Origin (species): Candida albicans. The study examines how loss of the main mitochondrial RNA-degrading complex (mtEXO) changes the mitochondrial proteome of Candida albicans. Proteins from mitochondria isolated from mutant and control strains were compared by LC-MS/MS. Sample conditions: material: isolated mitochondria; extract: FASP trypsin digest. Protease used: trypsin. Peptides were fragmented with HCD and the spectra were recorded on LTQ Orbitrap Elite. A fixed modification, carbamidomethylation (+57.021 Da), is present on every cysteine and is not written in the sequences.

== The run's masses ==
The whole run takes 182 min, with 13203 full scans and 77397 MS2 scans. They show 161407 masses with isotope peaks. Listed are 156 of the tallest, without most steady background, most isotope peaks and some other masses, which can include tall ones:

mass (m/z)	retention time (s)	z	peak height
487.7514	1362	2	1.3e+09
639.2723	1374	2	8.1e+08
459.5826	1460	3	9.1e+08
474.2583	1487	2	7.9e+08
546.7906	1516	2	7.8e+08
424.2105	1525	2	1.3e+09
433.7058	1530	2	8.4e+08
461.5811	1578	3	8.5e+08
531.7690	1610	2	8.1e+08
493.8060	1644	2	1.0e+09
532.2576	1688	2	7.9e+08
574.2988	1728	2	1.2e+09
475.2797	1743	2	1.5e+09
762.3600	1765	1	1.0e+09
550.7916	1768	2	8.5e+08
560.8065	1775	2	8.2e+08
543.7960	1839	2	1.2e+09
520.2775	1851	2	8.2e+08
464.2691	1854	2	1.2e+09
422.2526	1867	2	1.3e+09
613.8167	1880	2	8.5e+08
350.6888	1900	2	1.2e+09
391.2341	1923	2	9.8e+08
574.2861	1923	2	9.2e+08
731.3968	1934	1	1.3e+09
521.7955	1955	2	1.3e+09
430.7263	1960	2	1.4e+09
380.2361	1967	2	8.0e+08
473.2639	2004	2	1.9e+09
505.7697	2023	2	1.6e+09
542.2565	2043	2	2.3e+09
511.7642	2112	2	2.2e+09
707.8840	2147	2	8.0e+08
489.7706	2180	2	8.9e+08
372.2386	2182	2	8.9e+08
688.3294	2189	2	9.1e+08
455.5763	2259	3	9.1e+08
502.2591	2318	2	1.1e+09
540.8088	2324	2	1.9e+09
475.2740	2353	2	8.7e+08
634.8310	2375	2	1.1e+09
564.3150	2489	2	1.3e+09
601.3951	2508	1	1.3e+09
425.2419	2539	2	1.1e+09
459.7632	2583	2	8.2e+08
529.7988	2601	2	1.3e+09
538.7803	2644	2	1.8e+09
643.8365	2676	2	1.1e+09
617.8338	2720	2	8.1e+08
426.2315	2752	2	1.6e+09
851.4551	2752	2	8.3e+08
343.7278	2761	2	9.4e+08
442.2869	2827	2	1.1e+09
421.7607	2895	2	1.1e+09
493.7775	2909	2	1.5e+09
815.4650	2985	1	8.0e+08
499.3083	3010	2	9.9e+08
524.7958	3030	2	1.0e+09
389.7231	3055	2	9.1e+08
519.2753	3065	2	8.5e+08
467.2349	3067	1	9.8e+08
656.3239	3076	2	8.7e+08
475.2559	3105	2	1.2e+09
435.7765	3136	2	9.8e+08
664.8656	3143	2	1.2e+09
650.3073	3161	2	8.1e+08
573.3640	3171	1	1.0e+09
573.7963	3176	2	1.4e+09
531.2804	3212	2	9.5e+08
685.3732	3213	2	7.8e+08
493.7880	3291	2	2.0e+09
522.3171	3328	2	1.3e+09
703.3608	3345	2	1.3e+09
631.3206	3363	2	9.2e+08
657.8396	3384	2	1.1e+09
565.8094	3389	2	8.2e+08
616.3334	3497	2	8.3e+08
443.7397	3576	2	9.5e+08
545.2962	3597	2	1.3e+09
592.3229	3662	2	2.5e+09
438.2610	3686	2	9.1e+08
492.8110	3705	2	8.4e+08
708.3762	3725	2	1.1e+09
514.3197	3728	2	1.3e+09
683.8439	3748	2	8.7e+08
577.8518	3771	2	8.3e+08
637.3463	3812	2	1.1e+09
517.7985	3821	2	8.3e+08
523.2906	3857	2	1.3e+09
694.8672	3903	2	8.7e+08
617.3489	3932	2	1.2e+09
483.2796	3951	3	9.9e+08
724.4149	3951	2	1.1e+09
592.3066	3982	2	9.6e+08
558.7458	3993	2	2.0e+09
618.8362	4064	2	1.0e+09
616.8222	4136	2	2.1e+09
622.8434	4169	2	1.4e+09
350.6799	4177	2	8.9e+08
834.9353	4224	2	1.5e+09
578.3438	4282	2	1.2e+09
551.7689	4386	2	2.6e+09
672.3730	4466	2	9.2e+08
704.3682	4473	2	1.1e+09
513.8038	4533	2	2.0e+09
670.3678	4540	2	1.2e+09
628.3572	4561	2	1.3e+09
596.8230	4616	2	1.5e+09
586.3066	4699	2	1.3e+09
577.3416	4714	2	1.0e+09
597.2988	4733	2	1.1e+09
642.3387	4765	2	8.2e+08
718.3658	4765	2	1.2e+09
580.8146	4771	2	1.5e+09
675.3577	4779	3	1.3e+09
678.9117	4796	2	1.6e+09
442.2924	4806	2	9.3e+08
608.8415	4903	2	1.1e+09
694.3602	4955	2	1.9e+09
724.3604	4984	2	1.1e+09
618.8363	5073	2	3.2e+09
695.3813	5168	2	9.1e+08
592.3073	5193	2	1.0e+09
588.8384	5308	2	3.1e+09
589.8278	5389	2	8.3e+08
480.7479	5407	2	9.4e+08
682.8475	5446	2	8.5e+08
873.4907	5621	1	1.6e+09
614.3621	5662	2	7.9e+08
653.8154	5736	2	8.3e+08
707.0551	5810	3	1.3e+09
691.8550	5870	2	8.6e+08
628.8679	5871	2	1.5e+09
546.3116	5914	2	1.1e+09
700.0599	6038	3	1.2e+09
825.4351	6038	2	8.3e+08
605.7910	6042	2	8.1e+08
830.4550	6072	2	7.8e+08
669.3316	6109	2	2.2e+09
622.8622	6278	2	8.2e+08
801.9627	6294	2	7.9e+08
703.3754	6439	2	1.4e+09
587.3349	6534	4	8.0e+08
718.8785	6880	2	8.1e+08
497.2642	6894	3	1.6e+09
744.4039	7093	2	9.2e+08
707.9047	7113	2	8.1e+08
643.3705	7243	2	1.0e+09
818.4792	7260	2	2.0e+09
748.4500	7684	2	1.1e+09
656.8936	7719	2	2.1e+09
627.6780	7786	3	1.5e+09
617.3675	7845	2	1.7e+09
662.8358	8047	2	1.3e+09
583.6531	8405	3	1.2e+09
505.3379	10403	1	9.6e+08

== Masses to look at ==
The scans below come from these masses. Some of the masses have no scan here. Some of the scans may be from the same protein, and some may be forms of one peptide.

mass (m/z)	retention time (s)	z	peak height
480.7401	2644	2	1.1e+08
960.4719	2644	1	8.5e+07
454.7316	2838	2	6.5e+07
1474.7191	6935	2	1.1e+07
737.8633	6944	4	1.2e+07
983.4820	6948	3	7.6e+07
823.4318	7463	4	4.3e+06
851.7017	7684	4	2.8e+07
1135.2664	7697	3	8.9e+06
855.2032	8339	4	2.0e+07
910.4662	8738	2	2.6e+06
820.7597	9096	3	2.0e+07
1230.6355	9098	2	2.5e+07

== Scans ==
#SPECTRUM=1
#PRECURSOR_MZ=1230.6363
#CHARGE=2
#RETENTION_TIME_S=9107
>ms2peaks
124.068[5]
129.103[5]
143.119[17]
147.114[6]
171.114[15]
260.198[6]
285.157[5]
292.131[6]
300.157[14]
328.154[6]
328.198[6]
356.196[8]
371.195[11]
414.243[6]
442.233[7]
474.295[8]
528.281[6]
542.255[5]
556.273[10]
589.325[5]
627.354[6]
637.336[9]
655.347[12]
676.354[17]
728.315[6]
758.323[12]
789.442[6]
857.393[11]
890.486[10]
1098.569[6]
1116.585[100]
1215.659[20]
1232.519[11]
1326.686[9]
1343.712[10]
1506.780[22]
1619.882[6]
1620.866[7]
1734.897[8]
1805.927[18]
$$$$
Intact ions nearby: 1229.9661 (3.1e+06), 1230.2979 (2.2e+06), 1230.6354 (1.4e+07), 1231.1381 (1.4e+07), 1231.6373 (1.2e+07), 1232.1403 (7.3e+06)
Candidate: GIEAAGGVADIYQVPETLSDDVLK
Chance of being right: 0.99
Not ruled out: n/a
Protein: NAD(P)H quinone oxidoreductase PST3 (PST3, A0A1D8PT02)
Ion assignments: 129.103: y1-H2O, 143.119: a2, 147.114: y1, 171.114: b2, 260.198: y2, 285.157: internal AGGV, 292.131: internal YQ, 300.157: b3, 328.154: internal PET, 371.195: b4, 442.233: b5, 474.295: y4, 528.281: a7, 556.273: b7, 589.325: y5, 627.354: a8, 637.336: b8-H2O, 655.347: b8, 676.354: y6, 789.442: y7, 890.486: y8, 1098.569: y10-H2O, 1116.585: y10, 1215.659: y11, 1326.686: b14-H2O, 1343.712: y12, 1506.780: y13, 1619.882: y14, 1734.897: y15, 1805.927: y16

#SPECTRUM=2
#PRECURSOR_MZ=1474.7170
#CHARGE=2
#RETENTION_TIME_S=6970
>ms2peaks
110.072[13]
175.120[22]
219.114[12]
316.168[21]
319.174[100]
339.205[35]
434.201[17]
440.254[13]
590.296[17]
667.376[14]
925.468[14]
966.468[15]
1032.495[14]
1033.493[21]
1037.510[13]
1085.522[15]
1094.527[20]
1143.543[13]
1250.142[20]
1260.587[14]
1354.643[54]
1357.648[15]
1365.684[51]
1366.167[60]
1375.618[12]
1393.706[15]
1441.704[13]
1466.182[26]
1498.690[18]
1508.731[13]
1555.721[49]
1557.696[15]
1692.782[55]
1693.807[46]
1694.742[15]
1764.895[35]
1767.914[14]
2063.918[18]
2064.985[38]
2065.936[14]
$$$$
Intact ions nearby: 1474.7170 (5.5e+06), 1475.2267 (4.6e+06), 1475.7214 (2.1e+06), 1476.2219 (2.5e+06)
Candidate: AFPLQTNLEEIHGGSPYGAGTFAGVDGSR
Chance of being right: 0.99
Not ruled out: n/a
Protein: NAD(P)H quinone oxidoreductase PST3 (PST3, A0A1D8PT02)
Ion assignments: 110.072: imm H, 175.120: y1, 219.114: b2, 316.168: b3, 319.174: y3, 339.205: internal PLQ, 434.201: y4, 440.254: internal PLQT, 590.296: y6, 667.376: internal PLQTNL, 966.468: y10, 1032.495: y21 2+, 1037.510: y11, 1094.527: y12, 1260.587: y25 2+, 1354.643: y14, 1365.684: y27 2+, 1393.706: b12, 1498.690: y16, 1555.721: y17, 1692.782: y18

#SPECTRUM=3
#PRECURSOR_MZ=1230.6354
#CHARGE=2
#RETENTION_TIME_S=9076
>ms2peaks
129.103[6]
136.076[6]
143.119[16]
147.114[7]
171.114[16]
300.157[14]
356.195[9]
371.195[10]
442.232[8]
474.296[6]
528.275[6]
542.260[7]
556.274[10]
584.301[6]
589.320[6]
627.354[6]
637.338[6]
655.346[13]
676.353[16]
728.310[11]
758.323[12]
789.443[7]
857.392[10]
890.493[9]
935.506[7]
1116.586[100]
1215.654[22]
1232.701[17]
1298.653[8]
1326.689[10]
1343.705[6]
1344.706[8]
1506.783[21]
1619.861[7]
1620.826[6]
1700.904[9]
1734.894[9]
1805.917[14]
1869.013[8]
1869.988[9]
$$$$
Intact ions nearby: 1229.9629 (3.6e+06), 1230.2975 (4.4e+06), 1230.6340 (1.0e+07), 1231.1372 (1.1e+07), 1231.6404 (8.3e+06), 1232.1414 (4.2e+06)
The same precursor as scan 1. Recurring here: scan 1's y8, y10, y11, y12, y13, y14, y15 and y16.
Candidate: GIEAAGGVADIYQVPETLSDDVLK
Chance of being right: 0.99
Not ruled out: n/a
Protein: NAD(P)H quinone oxidoreductase PST3 (PST3, A0A1D8PT02)
Ion assignments: 129.103: y1-H2O, 136.076: imm Y, 143.119: a2, 147.114: y1, 171.114: b2, 300.157: b3, 371.195: b4, 442.232: b5, 474.296: y4, 556.274: b7, 589.320: y5, 627.354: a8, 637.338: b8-H2O, 655.346: b8, 676.353: y6, 789.443: y7, 890.493: y8, 1116.586: y10, 1215.654: y11, 1326.689: b14-H2O, 1343.705: y12, 1344.706: b14, 1506.783: y13, 1619.861: y14, 1734.894: y15, 1805.917: y16

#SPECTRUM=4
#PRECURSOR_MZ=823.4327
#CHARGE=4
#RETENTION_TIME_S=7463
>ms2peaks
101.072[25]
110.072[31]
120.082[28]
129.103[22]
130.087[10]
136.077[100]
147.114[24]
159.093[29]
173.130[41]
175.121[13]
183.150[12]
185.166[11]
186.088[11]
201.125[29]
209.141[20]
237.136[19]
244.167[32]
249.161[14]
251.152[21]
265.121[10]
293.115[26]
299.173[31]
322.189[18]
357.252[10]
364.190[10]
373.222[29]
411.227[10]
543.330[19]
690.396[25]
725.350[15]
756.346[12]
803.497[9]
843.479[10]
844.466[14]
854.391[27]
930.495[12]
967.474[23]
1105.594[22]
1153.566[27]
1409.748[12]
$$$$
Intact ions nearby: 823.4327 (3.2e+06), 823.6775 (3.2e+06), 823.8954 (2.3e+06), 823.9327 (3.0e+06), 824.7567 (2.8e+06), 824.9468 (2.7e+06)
Candidate: LHAPAKPNYPIATNDTLTGYDAYLFGIPTR
Chance of being right: 0.60
Not ruled out: another sequence or form 0.40
Protein: NAD(P)H quinone oxidoreductase PST3 (PST3, A0A1D8PT02), if the peptide is right
Ion assignments: 110.072: imm H, 120.082: imm F, 136.077: imm Y, 175.121: y1, 251.152: b2, 322.189: b3, 373.222: y3, 543.330: y5, 690.396: y6

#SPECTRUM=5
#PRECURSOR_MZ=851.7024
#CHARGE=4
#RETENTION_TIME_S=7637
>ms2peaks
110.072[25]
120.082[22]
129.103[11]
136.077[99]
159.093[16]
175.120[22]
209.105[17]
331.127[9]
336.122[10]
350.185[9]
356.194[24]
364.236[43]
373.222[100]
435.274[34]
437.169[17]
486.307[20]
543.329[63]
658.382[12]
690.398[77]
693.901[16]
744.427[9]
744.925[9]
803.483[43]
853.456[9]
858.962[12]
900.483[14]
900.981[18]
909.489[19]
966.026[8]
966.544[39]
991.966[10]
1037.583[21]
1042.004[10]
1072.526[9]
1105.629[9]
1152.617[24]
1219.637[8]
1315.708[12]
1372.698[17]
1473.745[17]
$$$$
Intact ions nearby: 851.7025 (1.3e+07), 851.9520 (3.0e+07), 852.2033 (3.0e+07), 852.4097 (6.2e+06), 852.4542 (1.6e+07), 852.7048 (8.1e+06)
Candidate: LLHAPAKPNYPIATNDTLTGYDAYLFGIPTR
Chance of being right: 0.99
Not ruled out: n/a
Protein: NAD(P)H quinone oxidoreductase PST3 (PST3, A0A1D8PT02)
Ion assignments: 110.072: imm H, 120.082: imm F, 136.077: imm Y, 175.120: y1, 209.105: internal HA, 331.127: internal TND, 336.122: internal GYD, 356.194: y3-NH3, 364.236: b3, 373.222: y3, 435.274: b4, 437.169: internal TGYD, 486.307: y4, 543.329: y5, 658.382: b12 2+, 690.398: y6, 693.901: b13 2+, 744.427: b14 2+, 744.925: b14 2+ isotope, 803.483: y7, 858.962: b16 2+, 900.483: b17-H2O 2+, 900.981: b17-NH3 2+, 909.489: b17 2+, 966.026: b18 2+, 966.544: y8, 1037.583: y9, 1105.629: b10, 1152.617: y10, 1219.637: b23 2+, 1372.698: y12, 1473.745: y13

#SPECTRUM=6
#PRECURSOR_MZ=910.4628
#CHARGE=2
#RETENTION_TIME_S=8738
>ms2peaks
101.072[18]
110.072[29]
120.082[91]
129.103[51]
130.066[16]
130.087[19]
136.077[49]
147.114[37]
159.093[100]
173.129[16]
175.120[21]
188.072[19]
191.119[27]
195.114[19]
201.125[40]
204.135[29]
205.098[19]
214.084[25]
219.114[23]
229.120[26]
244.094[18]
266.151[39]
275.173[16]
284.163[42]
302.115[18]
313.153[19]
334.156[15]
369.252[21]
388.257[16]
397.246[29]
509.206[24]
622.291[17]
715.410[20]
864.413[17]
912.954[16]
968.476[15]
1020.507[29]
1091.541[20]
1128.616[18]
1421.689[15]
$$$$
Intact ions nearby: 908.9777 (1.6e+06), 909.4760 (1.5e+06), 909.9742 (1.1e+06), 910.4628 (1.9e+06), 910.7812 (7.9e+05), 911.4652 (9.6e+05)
Candidate: AFWDATGGLWAQGALAGK
Chance of being right: 0.90
Not ruled out: n/a
Protein: NAD(P)H quinone oxidoreductase PST3 (PST3, A0A1D8PT02)
Ion assignments: 101.072: imm Q, 120.082: imm F, 129.103: y1-H2O, 130.087: y1-NH3, 147.114: y1, 159.093: imm W, 191.119: a2, 204.135: y2, 219.114: b2, 275.173: y3, 388.257: y4, 715.410: y8, 1128.616: y12

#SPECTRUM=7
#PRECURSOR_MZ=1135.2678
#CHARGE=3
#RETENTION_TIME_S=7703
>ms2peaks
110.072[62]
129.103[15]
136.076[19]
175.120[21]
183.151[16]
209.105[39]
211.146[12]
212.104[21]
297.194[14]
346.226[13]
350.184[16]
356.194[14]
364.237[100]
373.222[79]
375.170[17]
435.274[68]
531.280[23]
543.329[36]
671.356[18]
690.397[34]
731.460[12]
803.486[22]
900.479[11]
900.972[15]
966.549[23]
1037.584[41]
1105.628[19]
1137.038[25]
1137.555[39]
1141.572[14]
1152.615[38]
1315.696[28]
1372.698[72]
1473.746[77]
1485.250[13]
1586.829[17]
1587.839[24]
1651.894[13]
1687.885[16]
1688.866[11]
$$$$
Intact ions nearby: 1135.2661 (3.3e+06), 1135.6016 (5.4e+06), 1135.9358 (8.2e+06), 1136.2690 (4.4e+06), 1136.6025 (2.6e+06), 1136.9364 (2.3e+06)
Same neutral mass as scan 5, in a different charge state. Shared peaks include scan 5's y5, y6, y7, y8, y9, y10, y12 and y13.
Candidate: LLHAPAKPNYPIATNDTLTGYDAYLFGIPTR
Chance of being right: 0.99
Not ruled out: n/a
Protein: NAD(P)H quinone oxidoreductase PST3 (PST3, A0A1D8PT02)
Ion assignments: 110.072: imm H, 136.076: imm Y, 175.120: y1, 183.151: internal PI-CO, 209.105: internal HA, 211.146: internal PI, 212.104: internal PN, 297.194: internal PAK, 346.226: b3-H2O, 356.194: y3-NH3, 364.237: b3, 373.222: y3, 375.170: internal PNY, 435.274: b4, 543.329: y5, 671.356: internal PAKPNY, 690.397: y6, 731.460: b7, 803.486: y7, 900.479: b17-H2O 2+, 900.972: b17-NH3 2+, 966.549: y8, 1037.584: y9, 1105.628: b10, 1141.572: y21-NH3 2+, 1152.615: y10, 1372.698: y12, 1473.746: y13, 1586.829: y14, 1587.839: y14 isotope, 1687.885: y15

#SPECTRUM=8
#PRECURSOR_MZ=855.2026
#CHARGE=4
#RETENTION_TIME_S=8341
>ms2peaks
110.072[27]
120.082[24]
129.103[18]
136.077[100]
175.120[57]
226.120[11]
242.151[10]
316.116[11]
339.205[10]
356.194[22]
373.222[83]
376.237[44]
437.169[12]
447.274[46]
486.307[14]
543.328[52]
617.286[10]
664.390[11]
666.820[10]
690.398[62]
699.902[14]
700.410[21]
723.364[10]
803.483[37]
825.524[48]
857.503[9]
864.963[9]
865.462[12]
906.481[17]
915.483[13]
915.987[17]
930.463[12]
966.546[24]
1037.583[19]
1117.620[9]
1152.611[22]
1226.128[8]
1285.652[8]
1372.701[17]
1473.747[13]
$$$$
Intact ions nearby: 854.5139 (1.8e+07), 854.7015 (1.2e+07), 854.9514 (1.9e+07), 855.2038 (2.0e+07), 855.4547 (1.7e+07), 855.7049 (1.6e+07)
Candidate: LLHAPAKPNYPIATND[Methyl]TLTGYDAYLFGIPTR
Chance of being right: 0.20
Not ruled out: LLHAPAK[Methyl]PNYPIATNDTLTGYDAYLFGIPTR 0.15; another sequence or form 0.65
The site of the modification is ambiguous.
Protein: NAD(P)H quinone oxidoreductase PST3 (PST3, A0A1D8PT02), if the peptide is right
Ion assignments for the leading candidate: 110.072: imm H, 120.082: imm F, 136.077: imm Y, 175.120: y1, 356.194: y3-NH3, 373.222: y3, 437.169: internal TGYD, 486.307: y4, 543.328: y5, 690.398: y6, 803.483: y7, 966.546: y8, 1037.583: y9, 1152.611: y10, 1372.701: y12, 1473.747: y13

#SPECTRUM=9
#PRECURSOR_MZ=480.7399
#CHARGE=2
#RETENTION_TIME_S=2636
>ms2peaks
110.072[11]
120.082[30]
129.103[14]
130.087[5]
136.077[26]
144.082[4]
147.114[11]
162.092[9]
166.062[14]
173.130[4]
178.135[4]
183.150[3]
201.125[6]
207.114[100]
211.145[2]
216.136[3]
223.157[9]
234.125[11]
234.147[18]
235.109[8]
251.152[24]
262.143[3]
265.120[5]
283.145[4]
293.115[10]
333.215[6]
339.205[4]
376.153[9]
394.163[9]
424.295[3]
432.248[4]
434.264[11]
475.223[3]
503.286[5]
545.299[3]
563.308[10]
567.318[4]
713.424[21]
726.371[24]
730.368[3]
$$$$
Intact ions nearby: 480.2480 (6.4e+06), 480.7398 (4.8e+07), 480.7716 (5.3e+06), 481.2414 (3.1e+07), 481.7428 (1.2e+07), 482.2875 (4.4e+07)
Candidate: SFYETVSK
Chance of being right: 0.99
Not ruled out: n/a
Protein: NAD(P)H quinone oxidoreductase PST3 (PST3, A0A1D8PT02)
Ion assignments: 120.082: imm F, 129.103: y1-H2O, 130.087: y1-NH3, 136.077: imm Y, 147.114: y1, 173.130: internal TV-CO, 201.125: internal TV, 207.114: a2, 216.136: y2-H2O, 234.147: y2, 235.109: b2, 265.120: internal YE-CO, 293.115: internal YE, 333.215: y3, 376.153: internal YET-H2O, 394.163: internal YET, 434.264: y4, 545.299: y5-H2O, 563.308: y5, 726.371: y6

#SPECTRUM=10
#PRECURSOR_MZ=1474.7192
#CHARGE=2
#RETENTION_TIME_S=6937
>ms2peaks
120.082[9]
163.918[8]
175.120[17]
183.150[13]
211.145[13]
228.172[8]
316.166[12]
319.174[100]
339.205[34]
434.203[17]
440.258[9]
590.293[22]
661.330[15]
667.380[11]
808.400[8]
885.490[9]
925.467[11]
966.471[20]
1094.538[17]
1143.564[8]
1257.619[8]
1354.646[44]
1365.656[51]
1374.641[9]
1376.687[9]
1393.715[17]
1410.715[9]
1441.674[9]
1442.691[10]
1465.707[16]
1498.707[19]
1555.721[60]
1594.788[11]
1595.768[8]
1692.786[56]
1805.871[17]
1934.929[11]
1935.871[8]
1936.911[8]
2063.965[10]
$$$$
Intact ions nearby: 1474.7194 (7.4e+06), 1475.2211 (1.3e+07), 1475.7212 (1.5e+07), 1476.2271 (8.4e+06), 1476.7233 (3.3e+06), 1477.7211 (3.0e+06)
Same precursor as scan 2. Recurring here: scan 2's y6, y10, y12, y14, y16, y17, y18 and y27 2+.
Candidate: AFPLQTNLEEIHGGSPYGAGTFAGVDGSR
Chance of being right: 0.99
Not ruled out: n/a
Protein: NAD(P)H quinone oxidoreductase PST3 (PST3, A0A1D8PT02)
Ion assignments: 120.082: imm F, 175.120: y1, 183.150: internal PL-CO, 211.145: internal PL, 316.166: b3, 319.174: y3, 339.205: internal PLQ, 434.203: y4, 590.293: y6, 661.330: y7, 667.380: internal PLQTNL, 808.400: y8, 885.490: b8, 966.471: y10, 1094.538: y12, 1143.564: b10, 1354.646: y14, 1365.656: y27 2+, 1376.687: b12-NH3, 1393.715: b12, 1441.674: y15, 1465.707: prec-H2O 2+, 1498.707: y16, 1555.721: y17, 1594.788: b15, 1692.786: y18, 1805.871: y19, 1934.929: y20, 2063.965: y21

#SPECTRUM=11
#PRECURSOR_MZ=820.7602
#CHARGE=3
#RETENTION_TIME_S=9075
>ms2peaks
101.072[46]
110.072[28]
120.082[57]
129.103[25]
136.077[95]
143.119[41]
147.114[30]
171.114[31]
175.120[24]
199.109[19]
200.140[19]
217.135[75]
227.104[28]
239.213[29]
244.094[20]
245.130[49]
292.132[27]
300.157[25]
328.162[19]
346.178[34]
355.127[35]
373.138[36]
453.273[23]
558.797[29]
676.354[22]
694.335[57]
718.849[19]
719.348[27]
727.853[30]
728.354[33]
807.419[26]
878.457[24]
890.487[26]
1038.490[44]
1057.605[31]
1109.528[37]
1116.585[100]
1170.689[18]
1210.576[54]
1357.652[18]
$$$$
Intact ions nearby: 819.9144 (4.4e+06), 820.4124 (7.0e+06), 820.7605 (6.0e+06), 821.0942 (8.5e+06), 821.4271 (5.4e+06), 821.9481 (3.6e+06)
Same neutral mass as scan 1, in a different charge state. Recurring here: that scan's b2, b3, y1, y6, y8 and y10.
Candidate: GIEAAGGVADIYQVPETLSDDVLK
Chance of being right: 0.90
Not ruled out: n/a
Protein: NAD(P)H quinone oxidoreductase PST3 (PST3, A0A1D8PT02)
Ion assignments: 101.072: imm Q, 129.103: y1-H2O, 136.077: imm Y, 143.119: a2, 147.114: y1, 171.114: b2, 300.157: b3, 558.797: y10 2+, 676.354: y6, 890.487: y8, 1116.585: y10

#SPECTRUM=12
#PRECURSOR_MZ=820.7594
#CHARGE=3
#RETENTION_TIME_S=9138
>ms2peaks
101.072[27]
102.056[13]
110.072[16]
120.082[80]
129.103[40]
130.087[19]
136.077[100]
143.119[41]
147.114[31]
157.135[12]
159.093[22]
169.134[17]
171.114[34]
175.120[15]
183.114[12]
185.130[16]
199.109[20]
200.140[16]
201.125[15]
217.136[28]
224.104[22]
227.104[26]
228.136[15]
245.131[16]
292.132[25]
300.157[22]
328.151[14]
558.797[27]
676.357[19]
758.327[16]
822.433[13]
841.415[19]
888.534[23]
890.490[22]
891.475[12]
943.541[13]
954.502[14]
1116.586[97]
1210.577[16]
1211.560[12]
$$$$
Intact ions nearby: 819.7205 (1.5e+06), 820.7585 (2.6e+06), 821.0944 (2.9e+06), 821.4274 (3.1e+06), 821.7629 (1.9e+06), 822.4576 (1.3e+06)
Same neutral mass as scan 3, in a different charge state. The peaks in common include that scan's b2, b3, y1, y6, y8 and y10.
Candidate: GIEAAGGVADIYQVPETLSDDVLK
Chance of being right: 0.90
Not ruled out: n/a
Protein: NAD(P)H quinone oxidoreductase PST3 (PST3, A0A1D8PT02)
Ion assignments: 101.072: imm Q, 102.056: imm E, 129.103: y1-H2O, 130.087: y1-NH3, 136.077: imm Y, 143.119: a2, 147.114: y1, 171.114: b2, 183.114: internal LS-H2O, 199.109: internal PE-CO, 200.140: internal QV-CO, 201.125: internal LS, 227.104: internal PE, 228.136: internal QV, 292.132: internal YQ, 300.157: b3, 328.151: internal PET, 558.797: y10 2+, 676.357: y6, 841.415: b10, 890.490: y8, 954.502: b11, 1116.586: y10

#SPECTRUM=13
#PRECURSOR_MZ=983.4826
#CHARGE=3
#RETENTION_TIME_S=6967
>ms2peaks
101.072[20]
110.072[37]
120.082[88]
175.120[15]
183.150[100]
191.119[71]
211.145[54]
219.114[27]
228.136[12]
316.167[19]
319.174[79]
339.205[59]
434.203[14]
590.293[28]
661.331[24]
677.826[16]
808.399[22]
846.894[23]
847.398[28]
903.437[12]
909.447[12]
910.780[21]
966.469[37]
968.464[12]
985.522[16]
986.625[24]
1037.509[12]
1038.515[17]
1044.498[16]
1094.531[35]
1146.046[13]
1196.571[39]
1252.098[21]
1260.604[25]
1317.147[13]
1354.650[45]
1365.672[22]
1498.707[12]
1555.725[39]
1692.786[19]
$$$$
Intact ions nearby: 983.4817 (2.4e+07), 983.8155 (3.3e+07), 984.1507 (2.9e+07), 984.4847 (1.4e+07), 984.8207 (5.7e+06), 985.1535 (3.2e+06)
Same neutral mass as scan 10, in a different charge state and at about the same time. The peaks in common include that scan's y8, y10, y12, y14, y16, y17, y18 and y27 2+.
Candidate: AFPLQTNLEEIHGGSPYGAGTFAGVDGSR
Chance of being right: 0.99
Not ruled out: n/a
Protein: NAD(P)H quinone oxidoreductase PST3 (PST3, A0A1D8PT02)
Ion assignments: 101.072: imm Q, 110.072: imm H, 120.082: imm F, 175.120: y1, 183.150: internal PL-CO, 191.119: a2, 211.145: internal PL, 219.114: b2, 228.136: internal NL, 316.167: b3, 319.174: y3, 339.205: internal PLQ, 434.203: y4, 590.293: y6, 661.331: y7, 677.826: y14 2+, 808.399: y8, 846.894: y18 2+, 847.398: y18 2+ isotope, 903.437: y19 2+, 909.447: y9, 910.780: y27 3+, 966.469: y10, 1037.509: y11, 1094.531: y12, 1146.046: y23 2+, 1196.571: y24 2+, 1252.098: y25-NH3 2+, 1260.604: y25 2+, 1317.147: y26 2+, 1354.650: y14, 1365.672: y27 2+, 1498.707: y16, 1555.725: y17, 1692.786: y18

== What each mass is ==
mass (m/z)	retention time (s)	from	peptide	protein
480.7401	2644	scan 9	SFYETVSK	PST3
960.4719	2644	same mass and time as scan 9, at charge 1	SFYETVSK	PST3
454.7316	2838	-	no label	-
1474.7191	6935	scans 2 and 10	AFPLQTNLEEIHGGSPYGAGTFAGVDGSR	PST3
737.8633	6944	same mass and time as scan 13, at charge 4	AFPLQTNLEEIHGGSPYGAGTFAGVDGSR	PST3
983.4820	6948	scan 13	AFPLQTNLEEIHGGSPYGAGTFAGVDGSR	PST3
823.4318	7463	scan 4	LHAPAKPNYPIATNDTLTGYDAYLFGIPTR (uncertain)	PST3, if the peptide is right
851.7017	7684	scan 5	LLHAPAKPNYPIATNDTLTGYDAYLFGIPTR	PST3
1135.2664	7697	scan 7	LLHAPAKPNYPIATNDTLTGYDAYLFGIPTR	PST3
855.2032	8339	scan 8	LLHAPAKPNYPIATND[Methyl]TLTGYDAYLFGIPTR (only a guess)	PST3, if the peptide is right
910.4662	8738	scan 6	AFWDATGGLWAQGALAGK	PST3
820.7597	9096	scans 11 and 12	GIEAAGGVADIYQVPETLSDDVLK	PST3
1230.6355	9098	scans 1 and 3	GIEAAGGVADIYQVPETLSDDVLK	PST3

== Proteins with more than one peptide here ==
- Scans 1, 2, 3, 5, 6, 7, 9, 10, 11, 12 and 13: 5 peptides of NAD(P)H quinone oxidoreductase PST3 (PST3, A0A1D8PT02). These scans cover residues 26-80, 90-107, 148-176 and 192-199 of its 199 residues. Scans 4 and 8 may belong here too.